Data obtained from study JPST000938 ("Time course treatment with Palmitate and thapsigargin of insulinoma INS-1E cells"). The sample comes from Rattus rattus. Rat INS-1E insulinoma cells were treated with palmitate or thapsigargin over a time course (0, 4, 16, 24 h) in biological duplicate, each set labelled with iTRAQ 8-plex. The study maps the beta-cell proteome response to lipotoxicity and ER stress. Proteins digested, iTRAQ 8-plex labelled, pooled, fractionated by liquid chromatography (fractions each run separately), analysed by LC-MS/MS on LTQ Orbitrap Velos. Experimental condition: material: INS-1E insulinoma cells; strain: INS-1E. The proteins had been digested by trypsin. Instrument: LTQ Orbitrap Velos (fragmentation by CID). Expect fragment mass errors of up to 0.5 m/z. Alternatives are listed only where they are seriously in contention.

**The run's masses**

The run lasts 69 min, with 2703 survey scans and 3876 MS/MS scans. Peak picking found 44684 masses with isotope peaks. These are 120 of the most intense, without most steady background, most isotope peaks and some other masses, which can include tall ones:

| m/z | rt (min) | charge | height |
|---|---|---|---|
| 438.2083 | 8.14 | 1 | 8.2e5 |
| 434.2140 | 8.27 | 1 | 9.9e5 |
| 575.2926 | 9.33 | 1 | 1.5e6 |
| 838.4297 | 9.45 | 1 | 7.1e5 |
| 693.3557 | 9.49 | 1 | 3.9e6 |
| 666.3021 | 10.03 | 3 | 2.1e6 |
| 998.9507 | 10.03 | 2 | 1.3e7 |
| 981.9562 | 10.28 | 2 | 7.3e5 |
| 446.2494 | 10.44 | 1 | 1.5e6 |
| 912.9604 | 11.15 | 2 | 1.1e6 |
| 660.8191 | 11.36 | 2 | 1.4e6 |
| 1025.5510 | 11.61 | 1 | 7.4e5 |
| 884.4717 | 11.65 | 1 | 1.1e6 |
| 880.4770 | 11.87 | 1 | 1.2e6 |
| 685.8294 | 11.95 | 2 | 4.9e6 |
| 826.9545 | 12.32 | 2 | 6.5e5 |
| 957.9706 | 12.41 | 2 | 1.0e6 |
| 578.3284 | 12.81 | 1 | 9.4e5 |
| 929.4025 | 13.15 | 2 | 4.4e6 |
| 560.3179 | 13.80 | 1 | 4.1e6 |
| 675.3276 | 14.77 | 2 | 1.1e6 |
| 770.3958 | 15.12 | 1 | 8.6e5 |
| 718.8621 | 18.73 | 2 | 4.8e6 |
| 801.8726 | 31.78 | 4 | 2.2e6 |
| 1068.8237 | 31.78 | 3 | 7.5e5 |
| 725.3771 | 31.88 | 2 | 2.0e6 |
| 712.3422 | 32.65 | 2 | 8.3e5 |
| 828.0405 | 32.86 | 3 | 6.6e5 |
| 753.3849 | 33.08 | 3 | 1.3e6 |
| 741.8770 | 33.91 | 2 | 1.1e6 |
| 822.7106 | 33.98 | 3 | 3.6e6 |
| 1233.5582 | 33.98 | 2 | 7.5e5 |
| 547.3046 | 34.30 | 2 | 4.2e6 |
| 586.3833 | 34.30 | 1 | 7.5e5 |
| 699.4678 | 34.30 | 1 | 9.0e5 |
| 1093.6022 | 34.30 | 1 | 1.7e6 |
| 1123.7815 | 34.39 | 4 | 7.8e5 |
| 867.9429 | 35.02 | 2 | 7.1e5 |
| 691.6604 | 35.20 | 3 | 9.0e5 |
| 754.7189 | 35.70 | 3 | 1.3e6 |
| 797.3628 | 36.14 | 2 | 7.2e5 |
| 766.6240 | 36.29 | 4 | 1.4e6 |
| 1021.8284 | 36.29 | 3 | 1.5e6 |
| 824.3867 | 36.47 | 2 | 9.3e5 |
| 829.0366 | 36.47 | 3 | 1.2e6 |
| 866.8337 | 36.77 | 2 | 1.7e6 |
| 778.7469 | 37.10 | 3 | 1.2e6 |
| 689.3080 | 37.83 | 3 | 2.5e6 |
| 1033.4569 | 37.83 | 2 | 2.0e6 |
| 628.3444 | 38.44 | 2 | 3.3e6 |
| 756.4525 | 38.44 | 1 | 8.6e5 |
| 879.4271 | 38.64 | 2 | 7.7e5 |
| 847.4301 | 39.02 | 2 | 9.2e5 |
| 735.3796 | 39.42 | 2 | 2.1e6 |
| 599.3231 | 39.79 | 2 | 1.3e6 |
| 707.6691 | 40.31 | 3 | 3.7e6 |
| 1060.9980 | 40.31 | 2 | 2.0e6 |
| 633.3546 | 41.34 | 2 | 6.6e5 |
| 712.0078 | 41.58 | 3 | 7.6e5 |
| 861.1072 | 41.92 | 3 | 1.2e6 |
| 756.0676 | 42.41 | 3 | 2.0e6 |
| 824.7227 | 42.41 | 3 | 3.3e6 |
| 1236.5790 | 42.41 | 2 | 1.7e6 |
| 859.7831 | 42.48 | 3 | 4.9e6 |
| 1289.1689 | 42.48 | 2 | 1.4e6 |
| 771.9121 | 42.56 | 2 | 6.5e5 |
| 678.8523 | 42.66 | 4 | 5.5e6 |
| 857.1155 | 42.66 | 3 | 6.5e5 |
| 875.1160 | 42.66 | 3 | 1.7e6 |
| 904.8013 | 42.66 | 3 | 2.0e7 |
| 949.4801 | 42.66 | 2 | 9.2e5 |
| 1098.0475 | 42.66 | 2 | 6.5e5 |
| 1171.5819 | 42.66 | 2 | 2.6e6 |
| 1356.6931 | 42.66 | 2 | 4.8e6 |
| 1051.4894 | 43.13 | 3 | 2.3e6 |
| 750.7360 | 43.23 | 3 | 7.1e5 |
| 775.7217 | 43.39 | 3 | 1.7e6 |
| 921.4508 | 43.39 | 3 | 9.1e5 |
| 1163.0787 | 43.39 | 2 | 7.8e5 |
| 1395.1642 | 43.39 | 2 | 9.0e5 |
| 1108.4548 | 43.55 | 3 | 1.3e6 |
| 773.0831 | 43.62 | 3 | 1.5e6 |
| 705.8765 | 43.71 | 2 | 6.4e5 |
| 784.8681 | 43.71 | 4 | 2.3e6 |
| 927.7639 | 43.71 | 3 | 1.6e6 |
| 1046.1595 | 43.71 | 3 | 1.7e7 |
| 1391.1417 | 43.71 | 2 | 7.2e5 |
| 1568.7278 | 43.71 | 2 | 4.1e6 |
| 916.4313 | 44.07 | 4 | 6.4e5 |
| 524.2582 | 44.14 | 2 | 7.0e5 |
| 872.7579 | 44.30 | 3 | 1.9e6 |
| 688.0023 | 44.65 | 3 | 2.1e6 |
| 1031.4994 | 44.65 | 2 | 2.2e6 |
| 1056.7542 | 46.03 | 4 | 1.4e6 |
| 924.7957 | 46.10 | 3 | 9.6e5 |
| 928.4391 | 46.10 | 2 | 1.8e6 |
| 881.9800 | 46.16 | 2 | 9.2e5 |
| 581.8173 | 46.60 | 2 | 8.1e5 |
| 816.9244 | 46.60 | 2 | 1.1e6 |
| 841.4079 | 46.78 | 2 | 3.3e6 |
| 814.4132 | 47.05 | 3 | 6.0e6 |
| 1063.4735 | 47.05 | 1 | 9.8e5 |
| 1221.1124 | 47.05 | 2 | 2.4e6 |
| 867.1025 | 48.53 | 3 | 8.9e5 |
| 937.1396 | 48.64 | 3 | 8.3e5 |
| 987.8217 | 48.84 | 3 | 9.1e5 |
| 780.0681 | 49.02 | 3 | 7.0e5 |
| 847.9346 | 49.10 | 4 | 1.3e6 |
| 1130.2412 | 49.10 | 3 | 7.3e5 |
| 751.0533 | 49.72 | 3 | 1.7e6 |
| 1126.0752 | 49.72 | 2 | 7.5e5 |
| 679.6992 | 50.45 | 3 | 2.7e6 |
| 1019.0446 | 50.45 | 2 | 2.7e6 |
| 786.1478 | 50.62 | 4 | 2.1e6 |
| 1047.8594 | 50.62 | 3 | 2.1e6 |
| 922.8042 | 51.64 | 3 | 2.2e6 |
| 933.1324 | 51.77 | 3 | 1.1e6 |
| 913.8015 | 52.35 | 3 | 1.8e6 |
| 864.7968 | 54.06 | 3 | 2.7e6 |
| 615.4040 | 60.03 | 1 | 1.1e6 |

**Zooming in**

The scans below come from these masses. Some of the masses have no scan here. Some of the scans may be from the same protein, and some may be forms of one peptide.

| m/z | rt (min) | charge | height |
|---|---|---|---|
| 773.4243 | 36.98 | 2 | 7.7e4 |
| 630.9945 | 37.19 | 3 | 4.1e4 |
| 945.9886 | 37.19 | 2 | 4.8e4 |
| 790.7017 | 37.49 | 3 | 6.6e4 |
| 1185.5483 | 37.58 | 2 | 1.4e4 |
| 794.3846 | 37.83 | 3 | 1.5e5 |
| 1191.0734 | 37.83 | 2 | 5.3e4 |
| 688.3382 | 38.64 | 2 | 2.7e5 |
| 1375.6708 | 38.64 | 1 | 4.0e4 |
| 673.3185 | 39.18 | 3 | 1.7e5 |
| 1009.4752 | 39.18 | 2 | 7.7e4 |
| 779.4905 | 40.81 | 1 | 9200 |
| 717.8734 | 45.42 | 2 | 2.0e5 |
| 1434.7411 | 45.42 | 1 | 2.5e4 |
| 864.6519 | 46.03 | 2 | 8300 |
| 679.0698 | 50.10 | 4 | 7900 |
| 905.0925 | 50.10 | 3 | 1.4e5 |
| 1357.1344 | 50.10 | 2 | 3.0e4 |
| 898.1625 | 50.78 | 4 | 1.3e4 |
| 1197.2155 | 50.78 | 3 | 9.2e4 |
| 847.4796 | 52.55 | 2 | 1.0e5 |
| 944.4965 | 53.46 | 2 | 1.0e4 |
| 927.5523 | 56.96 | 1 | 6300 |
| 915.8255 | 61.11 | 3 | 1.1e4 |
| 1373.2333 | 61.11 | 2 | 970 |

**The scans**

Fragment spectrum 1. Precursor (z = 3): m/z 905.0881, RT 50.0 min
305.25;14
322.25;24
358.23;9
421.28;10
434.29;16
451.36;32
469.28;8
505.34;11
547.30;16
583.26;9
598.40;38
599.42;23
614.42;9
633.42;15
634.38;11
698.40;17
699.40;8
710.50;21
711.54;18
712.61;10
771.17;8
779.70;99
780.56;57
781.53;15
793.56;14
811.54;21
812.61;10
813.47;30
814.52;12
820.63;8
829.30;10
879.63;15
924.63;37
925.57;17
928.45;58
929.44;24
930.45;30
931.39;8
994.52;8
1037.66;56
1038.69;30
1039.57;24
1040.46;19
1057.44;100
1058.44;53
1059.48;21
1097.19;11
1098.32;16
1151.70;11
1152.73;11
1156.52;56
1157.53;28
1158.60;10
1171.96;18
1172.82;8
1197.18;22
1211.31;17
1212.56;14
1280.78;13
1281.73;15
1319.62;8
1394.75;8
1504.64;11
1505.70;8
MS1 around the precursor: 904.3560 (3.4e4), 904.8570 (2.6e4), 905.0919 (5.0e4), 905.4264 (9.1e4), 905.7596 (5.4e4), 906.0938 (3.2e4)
Sequence: [iTRAQ8plex]-ELYTLLNENYVEDDDNM[Oxidation]FR (very high, 99%)
From: Glycylpeptide N-tetradecanoyltransferase 1 (Nmt1, Q8K1Q0, Rattus norvegicus)
Peak identities:
- y8, 1057.44
- b10(2+), 779.70
- y7, 928.45
- b6, 1037.66
- y9, 1156.52
- y8+i, 1058.44
- b5, 924.63
- y3-H2O, 451.36
- y6, 813.47
- b6+i, 1038.69
- y9+i, 1157.53
- y7+i, 929.44
- y2, 322.25
- b4, 811.54
- b3, 710.50
- y5, 698.40
- b5+i, 925.57
- b2, 547.30
- b1, 434.29
- b4-H2O, 793.56
- y2-NH3, 305.25
- b8, 1280.78
- y6+i, 814.52
- b7, 1151.70
- b11(2+), 829.30
- b4+i, 812.61
- y4, 583.26
- y5+i, 699.40
- b9, 1394.75
- y10, 1319.62
- y3, 469.28

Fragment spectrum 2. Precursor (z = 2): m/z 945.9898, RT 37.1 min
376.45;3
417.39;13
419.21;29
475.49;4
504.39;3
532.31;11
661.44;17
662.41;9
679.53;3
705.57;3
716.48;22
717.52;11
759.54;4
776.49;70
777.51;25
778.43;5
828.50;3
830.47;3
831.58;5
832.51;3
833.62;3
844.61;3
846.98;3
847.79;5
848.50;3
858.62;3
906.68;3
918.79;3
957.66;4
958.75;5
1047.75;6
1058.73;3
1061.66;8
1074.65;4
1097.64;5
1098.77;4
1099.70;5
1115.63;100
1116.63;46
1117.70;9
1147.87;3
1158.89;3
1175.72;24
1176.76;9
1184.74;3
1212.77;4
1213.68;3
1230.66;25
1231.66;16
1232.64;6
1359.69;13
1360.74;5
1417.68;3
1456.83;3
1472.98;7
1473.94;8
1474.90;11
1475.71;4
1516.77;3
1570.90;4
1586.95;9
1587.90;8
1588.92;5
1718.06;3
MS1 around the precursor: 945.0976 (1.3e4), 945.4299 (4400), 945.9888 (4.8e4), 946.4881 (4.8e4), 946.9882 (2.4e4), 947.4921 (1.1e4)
Sequence: [iTRAQ8plex]-NLEN[Deamidated]GTLQPSDLER (very high, 99%)
From: Serine/threonine-protein kinase 24 (Stk24, B0LT89, Rattus norvegicus)
Peak identities:
- y10, 1115.63
- b4, 776.49
- y10+i, 1116.63
- b1, 419.21
- b4+i, 777.51
- y11, 1230.66
- b8, 1175.72
- y6, 716.48
- b3, 661.44
- y11+i, 1231.66
- y12, 1359.69
- y3, 417.39
- y4 or b2, 532.31
- y6+i, 717.52
- b11, 1474.90
- b8+i, 1176.76
- b3+i, 662.41
- b12, 1587.90
- b7, 1047.75
- y12+i, 1360.74
- y10-H2O, 1097.64
- b12+i, 1588.92
- y11-H2O, 1212.77
- y10-H2O+i, 1098.77
- b4-NH3, 759.54
- b11+i, 1475.71
- y8, 957.66
- b12-NH3, 1570.90
- a6, 906.68
- b5, 833.62
- y9, 1058.73
- y7, 844.61
- a2, 504.39
- b11-H2O, 1456.83

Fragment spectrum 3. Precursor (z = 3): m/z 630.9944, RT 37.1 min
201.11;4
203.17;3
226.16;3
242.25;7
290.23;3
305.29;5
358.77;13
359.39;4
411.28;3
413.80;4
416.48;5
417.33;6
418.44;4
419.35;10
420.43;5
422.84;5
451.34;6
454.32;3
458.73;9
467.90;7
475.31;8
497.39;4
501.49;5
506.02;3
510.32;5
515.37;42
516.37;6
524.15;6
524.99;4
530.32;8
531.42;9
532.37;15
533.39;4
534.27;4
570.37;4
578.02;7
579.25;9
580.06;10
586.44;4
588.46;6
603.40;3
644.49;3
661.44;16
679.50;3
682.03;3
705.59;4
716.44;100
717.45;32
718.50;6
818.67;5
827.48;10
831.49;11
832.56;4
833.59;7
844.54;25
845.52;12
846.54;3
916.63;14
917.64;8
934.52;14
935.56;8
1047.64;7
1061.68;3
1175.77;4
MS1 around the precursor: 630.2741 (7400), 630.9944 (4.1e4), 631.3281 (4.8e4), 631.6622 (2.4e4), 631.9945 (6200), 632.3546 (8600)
The same neutral mass as scan 2, in a different charge state and at about the same time. Shared peaks include that scan's b1, b3, b5, b7, b8, y3, y6 and y7.
Sequence: [iTRAQ8plex]-NLEN[Deamidated]GTLQPSDLER (moderate, 80%)
From: Serine/threonine-protein kinase 24 (Stk24, B0LT89, Rattus norvegicus), if the peptide is right
Peak identities:
- y6, 716.44
- y6+i, 717.45
- y7, 844.54
- b3, 661.44
- y4 or b2, 532.37
- b6-H2O, 916.63
- b6, 934.52
- y6(2+), 358.77
- y7+i, 845.52
- b1, 419.35
- y7-NH3, 827.48
- b8-H2O(2+), 579.25
- b6-H2O+i, 917.64
- b6+i, 935.56
- b5, 833.59
- b7, 1047.64
- b8(2+), 588.46
- y3, 417.33
- y7(2+), 422.84
- b8, 1175.77
- b3-NH3, 644.49

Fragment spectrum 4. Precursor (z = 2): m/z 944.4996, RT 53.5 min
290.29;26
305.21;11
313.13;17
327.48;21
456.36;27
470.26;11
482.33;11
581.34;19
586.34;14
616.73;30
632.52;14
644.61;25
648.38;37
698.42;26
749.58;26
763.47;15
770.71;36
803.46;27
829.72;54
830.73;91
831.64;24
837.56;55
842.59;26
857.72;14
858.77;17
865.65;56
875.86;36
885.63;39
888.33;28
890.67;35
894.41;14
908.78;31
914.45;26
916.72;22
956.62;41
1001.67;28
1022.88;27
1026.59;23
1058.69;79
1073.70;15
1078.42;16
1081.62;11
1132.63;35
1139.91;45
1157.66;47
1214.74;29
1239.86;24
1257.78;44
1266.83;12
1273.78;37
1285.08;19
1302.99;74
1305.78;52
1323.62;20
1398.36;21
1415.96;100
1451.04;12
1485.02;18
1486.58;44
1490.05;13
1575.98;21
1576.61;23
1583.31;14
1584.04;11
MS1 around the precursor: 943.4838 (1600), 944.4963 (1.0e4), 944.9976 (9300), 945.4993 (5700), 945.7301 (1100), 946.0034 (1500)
Sequence: [iTRAQ8plex]-VVLDVGSGTGILC[Carbamidomethyl]M[Oxidation]F (very high, 99%)
From: Protein arginine N-methyltransferase 1 (Prmt1, Q63009, Rattus norvegicus)
Peak identities:
- b12, 1415.96
- b5, 830.73
- y10, 1058.69
- b11, 1302.99
- y11, 1157.66
- b9, 1132.63
- b3, 616.73
- y9, 1001.67
- y8, 914.45
- b5+i, 831.64
- b13, 1575.98
- b11-H2O, 1285.08
- y14, 1485.02
- y2, 313.13
- y7, 857.72
- y4, 586.34

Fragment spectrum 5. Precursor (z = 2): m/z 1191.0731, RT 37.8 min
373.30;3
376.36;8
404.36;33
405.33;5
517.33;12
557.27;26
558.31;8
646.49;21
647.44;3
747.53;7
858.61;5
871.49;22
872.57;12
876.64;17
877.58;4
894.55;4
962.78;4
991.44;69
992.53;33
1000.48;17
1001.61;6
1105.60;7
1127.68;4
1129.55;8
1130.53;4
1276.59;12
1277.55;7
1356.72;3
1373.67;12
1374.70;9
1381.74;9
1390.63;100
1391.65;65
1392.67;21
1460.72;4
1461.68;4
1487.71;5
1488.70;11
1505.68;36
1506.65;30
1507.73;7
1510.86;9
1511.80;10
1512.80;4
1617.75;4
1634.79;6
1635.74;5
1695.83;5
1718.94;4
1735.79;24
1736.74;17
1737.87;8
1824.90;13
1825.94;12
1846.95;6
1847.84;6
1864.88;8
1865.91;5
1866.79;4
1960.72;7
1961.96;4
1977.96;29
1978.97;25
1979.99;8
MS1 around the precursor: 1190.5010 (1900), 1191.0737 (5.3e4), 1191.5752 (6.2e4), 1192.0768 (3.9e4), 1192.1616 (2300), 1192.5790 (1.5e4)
Sequence: [iTRAQ8plex]-VLETEN[Deamidated]NFEEGQEPSPTR (very high, 98%)
From: Microtubule-actin cross-linking factor 1 (Macf1, D3ZHV2, Rattus norvegicus)
Peak identities:
- y12, 1390.63
- b6, 991.44
- y12+i, 1391.65
- y13, 1505.68
- b1, 404.36
- b6+i, 992.53
- y13+i, 1506.65
- y17, 1977.96
- y5, 557.27
- y17+i, 1978.97
- y15, 1735.79
- y8, 871.49
- b3, 646.49
- y9, 1000.48
- y15+i, 1736.74
- b5, 876.64
- b13, 1824.90
- y8+i, 872.57
- y12-NH3, 1373.67
- b13+i, 1825.94
- y11, 1276.59
- b2, 517.33
- y13-NH3, 1488.70
- b10+i, 1511.80
- y12-NH3+i, 1374.70
- b10, 1510.86
- b9, 1381.74
- y10, 1129.55
- a1, 376.36
- y5+i, 558.31
- y16, 1864.88
- b7, 1105.60
- y11+i, 1277.55
- b4, 747.53
- y9+i, 1001.61
- y14, 1634.79
- y16-H2O, 1846.95
- y16+i, 1865.91
- y13-H2O, 1487.71
- y14+i, 1635.74
- b1+i, 405.33
- b12, 1695.83
- b5-H2O, 858.61
- y10+i, 1130.53
- y14-NH3, 1617.75
- b5+i, 877.58
- b3+i, 647.44
- y3, 373.30

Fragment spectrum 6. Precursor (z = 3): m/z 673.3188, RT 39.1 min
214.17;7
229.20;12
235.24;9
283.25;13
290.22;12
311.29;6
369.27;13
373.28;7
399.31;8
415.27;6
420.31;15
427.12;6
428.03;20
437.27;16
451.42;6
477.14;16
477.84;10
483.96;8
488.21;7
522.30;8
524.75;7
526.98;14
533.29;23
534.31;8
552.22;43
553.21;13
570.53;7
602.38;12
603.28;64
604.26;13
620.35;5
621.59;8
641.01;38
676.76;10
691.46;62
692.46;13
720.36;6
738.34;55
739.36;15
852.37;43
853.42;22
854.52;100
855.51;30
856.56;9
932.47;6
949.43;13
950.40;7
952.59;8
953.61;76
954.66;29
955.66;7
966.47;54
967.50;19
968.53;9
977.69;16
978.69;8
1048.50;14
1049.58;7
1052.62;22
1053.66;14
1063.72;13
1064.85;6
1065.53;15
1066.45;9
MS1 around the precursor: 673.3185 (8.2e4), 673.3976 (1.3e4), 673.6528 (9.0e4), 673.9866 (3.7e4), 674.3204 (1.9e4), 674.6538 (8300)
Sequence: [iTRAQ8plex]-DLSAYVVNNADDM[Oxidation]DR (very high, 99%)
From: Kinesin-like protein (Kif3a, A0A8I6AP89, Rattus norvegicus)
Peak identities:
- b5, 854.52
- b6, 953.61
- b4, 691.46
- y6, 738.34
- y8, 966.47
- y7, 852.37
- y4, 552.22
- b9(2+), 641.01
- b5+i, 855.51
- b6+i, 954.66
- y9(2+) or b2, 533.29
- y7+i, 853.42
- b7, 1052.62
- y8+i, 967.50
- y3, 437.27
- y6+i, 739.36
- b1, 420.31
- y9, 1065.53
- b7(2+), 526.98
- b7+i, 1053.66
- y9-NH3, 1048.50
- y8-NH3, 949.43
- b4+i, 692.46
- y4+i, 553.21
- b3-H2O, 602.38
- y2, 290.22
- b10(2+), 676.76
- y9+i, 1066.45
- y8(2+), 483.96
- y8-NH3+i, 950.40
- y9-NH3+i, 1049.58
- y6-H2O, 720.36
- b3, 620.35

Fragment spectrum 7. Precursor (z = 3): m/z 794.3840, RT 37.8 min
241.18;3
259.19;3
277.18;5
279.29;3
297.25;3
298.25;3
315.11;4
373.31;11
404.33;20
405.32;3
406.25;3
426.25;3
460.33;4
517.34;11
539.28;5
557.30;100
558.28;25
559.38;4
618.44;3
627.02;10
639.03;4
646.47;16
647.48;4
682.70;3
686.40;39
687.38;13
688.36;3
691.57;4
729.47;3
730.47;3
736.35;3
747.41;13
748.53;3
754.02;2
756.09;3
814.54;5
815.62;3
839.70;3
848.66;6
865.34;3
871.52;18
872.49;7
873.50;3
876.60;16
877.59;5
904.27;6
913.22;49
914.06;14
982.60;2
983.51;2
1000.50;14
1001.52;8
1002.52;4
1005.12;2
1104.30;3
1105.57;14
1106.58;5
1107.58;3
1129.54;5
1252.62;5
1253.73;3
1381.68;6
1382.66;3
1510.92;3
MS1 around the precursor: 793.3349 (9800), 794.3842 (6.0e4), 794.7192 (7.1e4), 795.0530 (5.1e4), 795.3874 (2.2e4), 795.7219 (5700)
Same neutral mass as scan 5, at another charge and at about the same time. A modification may sit on another residue here, which would move the fragments between the two sites. Shared peaks include that scan's b5, b7, b9, y3, y5, y8, y9 and y10.
Sequence: [iTRAQ8plex]-VLETENN[Deamidated]FEEGQEPSPTR (low, 60%) or [iTRAQ8plex]-VLETEN[Deamidated]NFEEGQEPSPTR (very low, 35%)
These differ only in where the modification sits.
From: Microtubule-actin cross-linking factor 1 (Macf1, D3ZHV2, Rattus norvegicus)
Peak identities under the best match:
- y5, 557.30
- b13(2+), 913.22
- y6, 686.40
- y5+i, 558.28
- b1, 404.33
- y8, 871.52
- b3, 646.47
- b5, 876.60
- b7, 1105.57
- y9, 1000.50
- y6+i, 687.38
- b4, 747.41
- y3, 373.31
- b2, 517.34
- b8(2+), 627.02
- y9+i, 1001.52
- y8+i, 872.49
- b9, 1381.68
- b7+i, 1106.58
- y10, 1129.54
- b8, 1252.62
- y7, 814.54
- b5+i, 877.59
- y5-H2O, 539.28
- y4, 460.33
- b3+i, 647.48
- y11(2+), 639.03
- b9(2+), 691.57
- b1+i, 405.32
- b9+i, 1382.66
- b10(2+), 756.09
- b8+i, 1253.73
- a3, 618.44
- y7+i, 815.62
- b4-H2O, 729.47
- b4+i, 748.53
- y5(2+), 279.29
- b15(2+), 1005.12

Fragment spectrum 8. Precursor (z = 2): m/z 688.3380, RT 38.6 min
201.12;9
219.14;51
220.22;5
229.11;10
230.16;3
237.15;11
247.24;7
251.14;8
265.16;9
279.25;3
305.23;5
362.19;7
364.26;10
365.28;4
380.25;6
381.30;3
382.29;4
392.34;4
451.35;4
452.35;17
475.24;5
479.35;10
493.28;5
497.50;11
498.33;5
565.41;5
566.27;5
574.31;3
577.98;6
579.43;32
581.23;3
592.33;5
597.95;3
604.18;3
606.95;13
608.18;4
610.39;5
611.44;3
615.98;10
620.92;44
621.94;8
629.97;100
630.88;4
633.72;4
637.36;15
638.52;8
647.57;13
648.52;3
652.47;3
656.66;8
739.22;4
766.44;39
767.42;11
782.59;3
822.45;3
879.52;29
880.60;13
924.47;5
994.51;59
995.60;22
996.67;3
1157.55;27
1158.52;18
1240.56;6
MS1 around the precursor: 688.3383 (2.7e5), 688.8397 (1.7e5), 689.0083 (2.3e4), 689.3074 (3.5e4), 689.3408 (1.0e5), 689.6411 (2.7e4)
Sequence: [iTRAQ8plex]-M[Oxidation]NAELDYTV (very high, 99%)
From: Glycolipid transfer protein (GLTP, B0BNM9, Rattus norvegicus)
Peak identities:
- b6, 994.51
- y2, 219.14
- b4, 766.44
- b5, 879.52
- b7, 1157.55
- b6+i, 995.60
- b7+i, 1158.52
- b1, 452.35
- b3, 637.36
- b5+i, 880.60
- b4+i, 767.42
- y3-H2O, 364.26
- y4-H2O, 479.35
- y2-H2O, 201.12
- b3+i, 638.52
- b8-H2O, 1240.56
- b2, 566.27
- y5, 610.39
- y5-H2O, 592.33
- y8, 924.47
- y3, 382.29

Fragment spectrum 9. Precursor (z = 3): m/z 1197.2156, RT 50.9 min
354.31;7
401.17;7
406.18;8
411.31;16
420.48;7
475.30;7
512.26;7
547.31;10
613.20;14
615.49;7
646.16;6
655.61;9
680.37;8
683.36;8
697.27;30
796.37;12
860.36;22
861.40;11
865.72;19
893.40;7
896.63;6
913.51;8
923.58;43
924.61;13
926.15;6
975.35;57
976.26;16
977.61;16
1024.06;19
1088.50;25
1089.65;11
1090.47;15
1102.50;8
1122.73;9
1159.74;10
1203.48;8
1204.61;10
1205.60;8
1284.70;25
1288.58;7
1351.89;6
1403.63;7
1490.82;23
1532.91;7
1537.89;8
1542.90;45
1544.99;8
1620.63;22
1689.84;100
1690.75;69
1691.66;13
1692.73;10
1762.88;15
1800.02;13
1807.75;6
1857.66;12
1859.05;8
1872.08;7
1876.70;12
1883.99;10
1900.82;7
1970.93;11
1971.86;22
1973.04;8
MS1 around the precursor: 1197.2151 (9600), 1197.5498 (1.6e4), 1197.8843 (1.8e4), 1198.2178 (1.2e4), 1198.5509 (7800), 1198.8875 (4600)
Sequence: [iTRAQ8plex]-NVEFEPTYEEFPALESDSLLDYSC[Carbamidomethyl]M[Oxidation]QR (very high, 99%)
From: V-type proton ATPase subunit a (Atp6v0a2, Q2I6B1, Rattus norvegicus)
Peak identities:
- b11, 1689.84
- b11+i, 1690.75
- y7, 975.35
- b10, 1542.90
- b5, 923.58
- y5, 697.27
- b8, 1284.70
- y8, 1088.50
- b23(2+) or y12, 1490.82
- y6, 860.36
- y7+i, 976.26
- b5+i, 924.61
- b14, 1970.93
- y8+i, 1089.65
- y6+i, 861.40
- y5-NH3, 680.37
- y10, 1288.58
- y11, 1403.63
- y16, 1900.82
- y15-H2O(2+), 893.40

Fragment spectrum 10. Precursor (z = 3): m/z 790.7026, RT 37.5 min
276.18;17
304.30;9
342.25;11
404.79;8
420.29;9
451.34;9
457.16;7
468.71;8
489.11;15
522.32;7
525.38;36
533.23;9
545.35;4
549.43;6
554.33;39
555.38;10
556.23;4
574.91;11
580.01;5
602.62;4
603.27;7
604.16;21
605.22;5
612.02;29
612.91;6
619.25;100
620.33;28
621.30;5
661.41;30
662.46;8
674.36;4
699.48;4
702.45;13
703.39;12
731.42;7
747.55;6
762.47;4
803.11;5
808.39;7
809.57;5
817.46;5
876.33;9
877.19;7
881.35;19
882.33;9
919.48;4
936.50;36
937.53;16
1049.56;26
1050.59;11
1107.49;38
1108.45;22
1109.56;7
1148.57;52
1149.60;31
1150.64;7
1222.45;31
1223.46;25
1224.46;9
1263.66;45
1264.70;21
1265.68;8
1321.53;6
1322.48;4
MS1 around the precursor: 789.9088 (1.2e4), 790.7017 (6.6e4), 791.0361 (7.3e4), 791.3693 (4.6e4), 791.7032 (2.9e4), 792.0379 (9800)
Sequence: [iTRAQ8plex]-DLQM[Oxidation]QLVDPEDM[Dioxidation]PAMER (high, 85%)
From: Myomegalin (Pde4dip, Q9WUJ3, Rattus norvegicus)
Peak identities:
- b7, 1148.57
- b8, 1263.66
- y9(2+), 554.33
- y9, 1107.49
- b6(2+), 525.38
- b5, 936.50
- b7+i, 1149.60
- y10, 1222.45
- b3 or y11(2+), 661.41
- y10(2+), 612.02
- b6, 1049.56
- y10+i, 1223.46
- y9+i, 1108.45
- b8+i, 1264.70
- y7, 881.35
- b5+i, 937.53
- b7(2+), 574.91
- b6+i, 1050.59
- b2, 533.23
- y7+i, 882.33
- y2, 304.30
- b1, 420.29
- b4(2+), 404.79
- b5(2+), 468.71
- b4, 808.39
- y5, 603.27
- y11, 1321.53
- b11(2+), 803.11
- y11+i, 1322.48
- y9-H2O(2+), 545.35

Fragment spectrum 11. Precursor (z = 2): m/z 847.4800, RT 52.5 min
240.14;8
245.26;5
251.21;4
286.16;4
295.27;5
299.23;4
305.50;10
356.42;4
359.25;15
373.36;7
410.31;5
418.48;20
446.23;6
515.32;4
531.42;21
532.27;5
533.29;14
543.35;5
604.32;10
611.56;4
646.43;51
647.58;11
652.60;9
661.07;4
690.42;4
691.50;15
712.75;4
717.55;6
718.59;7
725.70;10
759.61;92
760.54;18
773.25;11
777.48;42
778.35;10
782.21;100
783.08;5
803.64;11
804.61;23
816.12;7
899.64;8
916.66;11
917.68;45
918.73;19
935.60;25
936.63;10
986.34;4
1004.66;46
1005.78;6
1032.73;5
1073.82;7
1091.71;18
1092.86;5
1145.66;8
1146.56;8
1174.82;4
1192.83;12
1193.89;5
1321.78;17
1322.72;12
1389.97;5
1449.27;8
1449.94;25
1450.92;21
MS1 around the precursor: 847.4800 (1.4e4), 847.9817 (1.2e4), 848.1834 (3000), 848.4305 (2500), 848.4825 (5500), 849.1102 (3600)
Sequence: [iTRAQ8plex]-LLDISASSTEQIL (very high, 99%)
From: Mitochondrial import inner membrane translocase subunit TIM44 (Timm44, O35094, Rattus norvegicus)
Peak identities:
- b4, 759.61
- b3, 646.43
- b7, 1004.66
- b6, 917.68
- y7, 777.48
- b11, 1449.94
- y9, 935.60
- b2, 531.42
- b11+i, 1450.92
- b1, 418.48
- b6+i, 918.73
- b8, 1091.71
- b4+i, 760.54
- b10, 1321.78
- b10+i, 1322.72
- b9, 1192.83
- b3+i, 647.58
- y9+i, 936.63
- y7+i, 778.35
- y11-H2O, 1145.66
- b6-H2O, 899.64
- y3, 373.36
- b8-H2O, 1073.82
- b7+i, 1005.78
- b8+i, 1092.86
- b9+i, 1193.89
- y2, 245.26
- b2+i, 532.27
- y6, 690.42
- b9-H2O, 1174.82
- y3-NH3, 356.42

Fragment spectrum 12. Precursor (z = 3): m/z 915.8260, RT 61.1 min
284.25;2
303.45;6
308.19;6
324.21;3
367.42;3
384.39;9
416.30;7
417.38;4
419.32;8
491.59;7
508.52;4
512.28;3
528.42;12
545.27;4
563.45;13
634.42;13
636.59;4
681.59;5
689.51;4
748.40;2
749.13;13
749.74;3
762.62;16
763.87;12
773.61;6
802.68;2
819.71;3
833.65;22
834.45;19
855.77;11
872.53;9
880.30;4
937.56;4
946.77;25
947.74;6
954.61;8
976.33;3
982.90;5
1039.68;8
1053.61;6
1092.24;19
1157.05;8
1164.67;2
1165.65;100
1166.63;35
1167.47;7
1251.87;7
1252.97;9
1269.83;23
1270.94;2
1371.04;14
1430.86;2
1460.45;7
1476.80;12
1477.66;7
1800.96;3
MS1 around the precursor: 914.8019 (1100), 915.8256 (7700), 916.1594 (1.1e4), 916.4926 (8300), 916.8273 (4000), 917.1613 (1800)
Sequence: [iTRAQ8plex]-SSDEDVDIPDVPLLLAQAFIQR (very high, 99%)
From: DENN domain containing 3 (Dennd3, D4A2H4, Rattus norvegicus)
Peak identities:
- b8 or b19(2+), 1165.65
- y8, 946.77
- y11, 1269.83
- y7, 833.65
- b18(2+), 1092.24
- y6, 762.62
- y5, 634.42
- y4, 563.45
- b11, 1476.80
- b19-H2O(2+) or b19-NH3(2+), 1157.05
- y17(2+), 954.61
- y3, 416.30
- b11+i, 1477.66
- y8+i, 947.74
- b6, 937.56
- y11+i, 1270.94

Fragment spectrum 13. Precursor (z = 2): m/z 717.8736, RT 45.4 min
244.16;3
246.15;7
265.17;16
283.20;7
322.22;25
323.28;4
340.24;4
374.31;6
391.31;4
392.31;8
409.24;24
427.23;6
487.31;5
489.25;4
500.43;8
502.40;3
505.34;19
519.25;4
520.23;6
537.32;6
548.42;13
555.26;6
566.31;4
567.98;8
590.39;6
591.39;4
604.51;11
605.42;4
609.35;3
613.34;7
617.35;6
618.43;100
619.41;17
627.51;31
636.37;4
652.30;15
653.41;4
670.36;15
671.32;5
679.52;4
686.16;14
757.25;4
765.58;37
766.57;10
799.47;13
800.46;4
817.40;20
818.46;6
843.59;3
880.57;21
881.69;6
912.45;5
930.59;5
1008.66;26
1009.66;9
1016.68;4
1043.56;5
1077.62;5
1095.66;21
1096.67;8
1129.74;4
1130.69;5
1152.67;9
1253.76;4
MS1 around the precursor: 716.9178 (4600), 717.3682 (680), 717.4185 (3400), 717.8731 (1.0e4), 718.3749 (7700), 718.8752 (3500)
Sequence: [iTRAQ8plex]-SLIFDQSGTY (very high, 99%)
From: Pre-mRNA-processing factor 19 (Prpf19, Q9JMJ4, Rattus norvegicus)
Peak identities:
- b3, 618.43
- b4, 765.58
- b6, 1008.66
- y3-H2O, 322.22
- y4-H2O, 409.24
- b7, 1095.66
- b5, 880.57
- y7, 817.40
- b2, 505.34
- b3+i, 619.41
- y2-H2O, 265.17
- y6, 670.36
- y6-H2O, 652.30
- y7-H2O, 799.47
- b4+i, 766.57
- b6+i, 1009.66
- b8, 1152.67
- b1, 392.31
- b7+i, 1096.67
- y2, 283.20
- y7+i, 818.46
- y4, 427.23
- b5+i, 881.69
- a3, 590.39
- y5-H2O, 537.32
- y5, 555.26
- y8-H2O, 912.45
- y9, 1043.56
- b2-H2O, 487.31
- b7-H2O, 1077.62
- y8, 930.59
- y6+i, 671.32
- y6-H2O+i, 653.41
- b9, 1253.76
- y3, 340.24

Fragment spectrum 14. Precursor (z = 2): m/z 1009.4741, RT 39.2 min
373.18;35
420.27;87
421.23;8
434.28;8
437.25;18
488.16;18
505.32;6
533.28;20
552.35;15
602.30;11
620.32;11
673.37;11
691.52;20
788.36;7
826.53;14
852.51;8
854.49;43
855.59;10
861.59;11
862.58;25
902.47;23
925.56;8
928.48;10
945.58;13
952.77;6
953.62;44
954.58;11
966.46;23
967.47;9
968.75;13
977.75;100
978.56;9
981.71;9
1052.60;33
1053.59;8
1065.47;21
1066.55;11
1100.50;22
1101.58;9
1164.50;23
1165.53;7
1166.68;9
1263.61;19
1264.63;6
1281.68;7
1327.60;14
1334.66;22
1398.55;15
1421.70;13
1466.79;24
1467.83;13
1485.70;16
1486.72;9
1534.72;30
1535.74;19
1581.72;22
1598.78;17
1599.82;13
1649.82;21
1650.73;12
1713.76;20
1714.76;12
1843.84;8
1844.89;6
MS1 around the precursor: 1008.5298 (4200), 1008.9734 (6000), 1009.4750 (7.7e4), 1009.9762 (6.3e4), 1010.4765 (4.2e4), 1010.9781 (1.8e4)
Same neutral mass as scan 6, in a different charge state and at about the same time. Shared peaks include scan 6's b5, b6, b7, y3, y4, y7, y8 and y9.
Sequence: [iTRAQ8plex]-DLSAYVVNNADDM[Oxidation]DR (very high, 99%)
From: Kinesin-like protein (Kif3a, A0A8I6AP89, Rattus norvegicus)
Peak identities:
- b1, 420.27
- b6, 953.62
- b5, 854.49
- b7, 1052.60
- b11, 1466.79
- y10, 1164.50
- y8, 966.46
- b10-NH3, 1334.66
- b12 or y14-NH3, 1581.72
- y9, 1065.47
- b4, 691.52
- b2 or y9(2+), 533.28
- b9-NH3, 1263.61
- y3, 437.25
- y14, 1598.78
- y13, 1485.70
- y12, 1398.55
- y4, 552.35
- a5, 826.53
- y11, 1327.60
- b11+i, 1467.83
- y14+i, 1599.82
- b3-H2O, 602.30
- b6+i, 954.58
- b4-H2O, 673.37
- b3, 620.32
- y9+i, 1066.55
- b5+i, 855.59
- y8+i, 967.47
- y13+i, 1486.72
- b8, 1166.68
- a6, 925.56
- b14, 1843.84
- b7+i, 1053.59
- y7, 852.51
- b1+i, 421.23
- y10+i, 1165.53
- b14+i, 1844.89
- b9-NH3+i, 1264.63
- a2, 505.32

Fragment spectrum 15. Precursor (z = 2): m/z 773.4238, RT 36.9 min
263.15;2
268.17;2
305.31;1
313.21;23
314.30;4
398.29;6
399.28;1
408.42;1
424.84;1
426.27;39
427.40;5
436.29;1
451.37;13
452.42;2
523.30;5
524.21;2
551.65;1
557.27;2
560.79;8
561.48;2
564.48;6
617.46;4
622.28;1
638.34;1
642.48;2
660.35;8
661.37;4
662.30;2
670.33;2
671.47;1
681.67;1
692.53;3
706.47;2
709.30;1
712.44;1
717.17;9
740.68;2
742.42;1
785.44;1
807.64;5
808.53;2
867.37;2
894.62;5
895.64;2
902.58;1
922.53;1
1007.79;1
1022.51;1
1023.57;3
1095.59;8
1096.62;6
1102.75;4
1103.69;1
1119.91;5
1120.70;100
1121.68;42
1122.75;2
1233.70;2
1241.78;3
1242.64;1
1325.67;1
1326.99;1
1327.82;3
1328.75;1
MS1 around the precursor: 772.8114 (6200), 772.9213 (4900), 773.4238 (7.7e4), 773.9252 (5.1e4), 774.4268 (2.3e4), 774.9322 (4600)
Sequence: [Acetyl]-AAQIPESDQIK[iTRAQ8plex] (very high, 99%)
From: Mitochondrial import inner membrane translocase subunit Tim9 (Timm9, Q9WV97, Rattus norvegicus)
Peak identities:
- y7, 1120.70
- y7+i, 1121.68
- b4, 426.27
- b3, 313.21
- y1, 451.37
- y10(2+), 717.17
- b10, 1095.59
- y7(2+), 560.79
- y2, 564.48
- b10+i, 1096.62
- a4, 398.29
- y4, 807.64
- y5, 894.62
- b4+i, 427.40
- b5, 523.30
- y8(2+), 617.46
- y7-H2O, 1102.75
- y3, 692.53
- y6, 1023.57
- y1+i, 452.42
- b5+i, 524.21
- y4+i, 808.53
- y5+i, 895.64

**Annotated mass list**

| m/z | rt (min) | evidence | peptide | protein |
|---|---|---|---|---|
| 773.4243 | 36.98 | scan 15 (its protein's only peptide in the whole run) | [Acetyl]-AAQIPESDQIK[iTRAQ8plex] | Timm9 (rests on one peptide) |
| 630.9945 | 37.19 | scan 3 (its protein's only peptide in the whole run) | [iTRAQ8plex]-NLEN[Deamidated]GTLQPSDLER (uncertain) | Stk24, if the peptide is right (rests on one peptide) |
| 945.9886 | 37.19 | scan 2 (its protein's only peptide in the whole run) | [iTRAQ8plex]-NLEN[Deamidated]GTLQPSDLER | Stk24 (rests on one peptide) |
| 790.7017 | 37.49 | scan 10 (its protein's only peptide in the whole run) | [iTRAQ8plex]-DLQM[Oxidation]QLVDPEDM[Dioxidation]PAMER | Pde4dip (rests on one peptide) |
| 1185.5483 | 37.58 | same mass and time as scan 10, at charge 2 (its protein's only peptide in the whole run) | [iTRAQ8plex]-DLQM[Oxidation]QLVDPEDM[Dioxidation]PAMER | Pde4dip (rests on one peptide) |
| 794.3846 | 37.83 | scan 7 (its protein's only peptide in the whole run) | [iTRAQ8plex]-VLETENN[Deamidated]FEEGQEPSPTR (site uncertain) | Macf1 (rests on one peptide) |
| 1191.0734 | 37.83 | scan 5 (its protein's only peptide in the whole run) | [iTRAQ8plex]-VLETEN[Deamidated]NFEEGQEPSPTR | Macf1 (rests on one peptide) |
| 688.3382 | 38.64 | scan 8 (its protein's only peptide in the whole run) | [iTRAQ8plex]-M[Oxidation]NAELDYTV | GLTP (rests on one peptide) |
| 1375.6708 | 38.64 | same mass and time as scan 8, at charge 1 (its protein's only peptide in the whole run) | [iTRAQ8plex]-M[Oxidation]NAELDYTV | GLTP (rests on one peptide) |
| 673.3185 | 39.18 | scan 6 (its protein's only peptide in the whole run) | [iTRAQ8plex]-DLSAYVVNNADDM[Oxidation]DR | Kif3a (rests on one peptide) |
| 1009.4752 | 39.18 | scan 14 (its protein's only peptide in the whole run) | [iTRAQ8plex]-DLSAYVVNNADDM[Oxidation]DR | Kif3a (rests on one peptide) |
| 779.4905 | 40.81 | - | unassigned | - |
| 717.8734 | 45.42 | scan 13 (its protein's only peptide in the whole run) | [iTRAQ8plex]-SLIFDQSGTY | Prpf19 (rests on one peptide) |
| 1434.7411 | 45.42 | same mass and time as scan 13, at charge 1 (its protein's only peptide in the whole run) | [iTRAQ8plex]-SLIFDQSGTY | Prpf19 (rests on one peptide) |
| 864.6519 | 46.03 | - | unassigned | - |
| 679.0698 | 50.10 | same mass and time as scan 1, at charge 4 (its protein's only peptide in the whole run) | [iTRAQ8plex]-ELYTLLNENYVEDDDNM[Oxidation]FR | Nmt1 (rests on one peptide) |
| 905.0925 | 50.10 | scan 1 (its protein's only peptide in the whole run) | [iTRAQ8plex]-ELYTLLNENYVEDDDNM[Oxidation]FR | Nmt1 (rests on one peptide) |
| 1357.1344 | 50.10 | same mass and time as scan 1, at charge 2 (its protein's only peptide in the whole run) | [iTRAQ8plex]-ELYTLLNENYVEDDDNM[Oxidation]FR | Nmt1 (rests on one peptide) |
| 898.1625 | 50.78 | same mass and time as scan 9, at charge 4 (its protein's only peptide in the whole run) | [iTRAQ8plex]-NVEFEPTYEEFPALESDSLLDYSC[Carbamidomethyl]M[Oxidation]QR | Atp6v0a2 (rests on one peptide) |
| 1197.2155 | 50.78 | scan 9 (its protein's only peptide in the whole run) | [iTRAQ8plex]-NVEFEPTYEEFPALESDSLLDYSC[Carbamidomethyl]M[Oxidation]QR | Atp6v0a2 (rests on one peptide) |
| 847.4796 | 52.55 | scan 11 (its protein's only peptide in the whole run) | [iTRAQ8plex]-LLDISASSTEQIL | Timm44 (rests on one peptide) |
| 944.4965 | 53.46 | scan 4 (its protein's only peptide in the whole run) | [iTRAQ8plex]-VVLDVGSGTGILC[Carbamidomethyl]M[Oxidation]F | Prmt1 (rests on one peptide) |
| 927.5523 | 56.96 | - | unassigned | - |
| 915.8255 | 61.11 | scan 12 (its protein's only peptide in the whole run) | [iTRAQ8plex]-SSDEDVDIPDVPLLLAQAFIQR | Dennd3 (rests on one peptide) |
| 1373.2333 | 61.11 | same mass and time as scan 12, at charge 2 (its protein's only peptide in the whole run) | [iTRAQ8plex]-SSDEDVDIPDVPLLLAQAFIQR | Dennd3 (rests on one peptide) |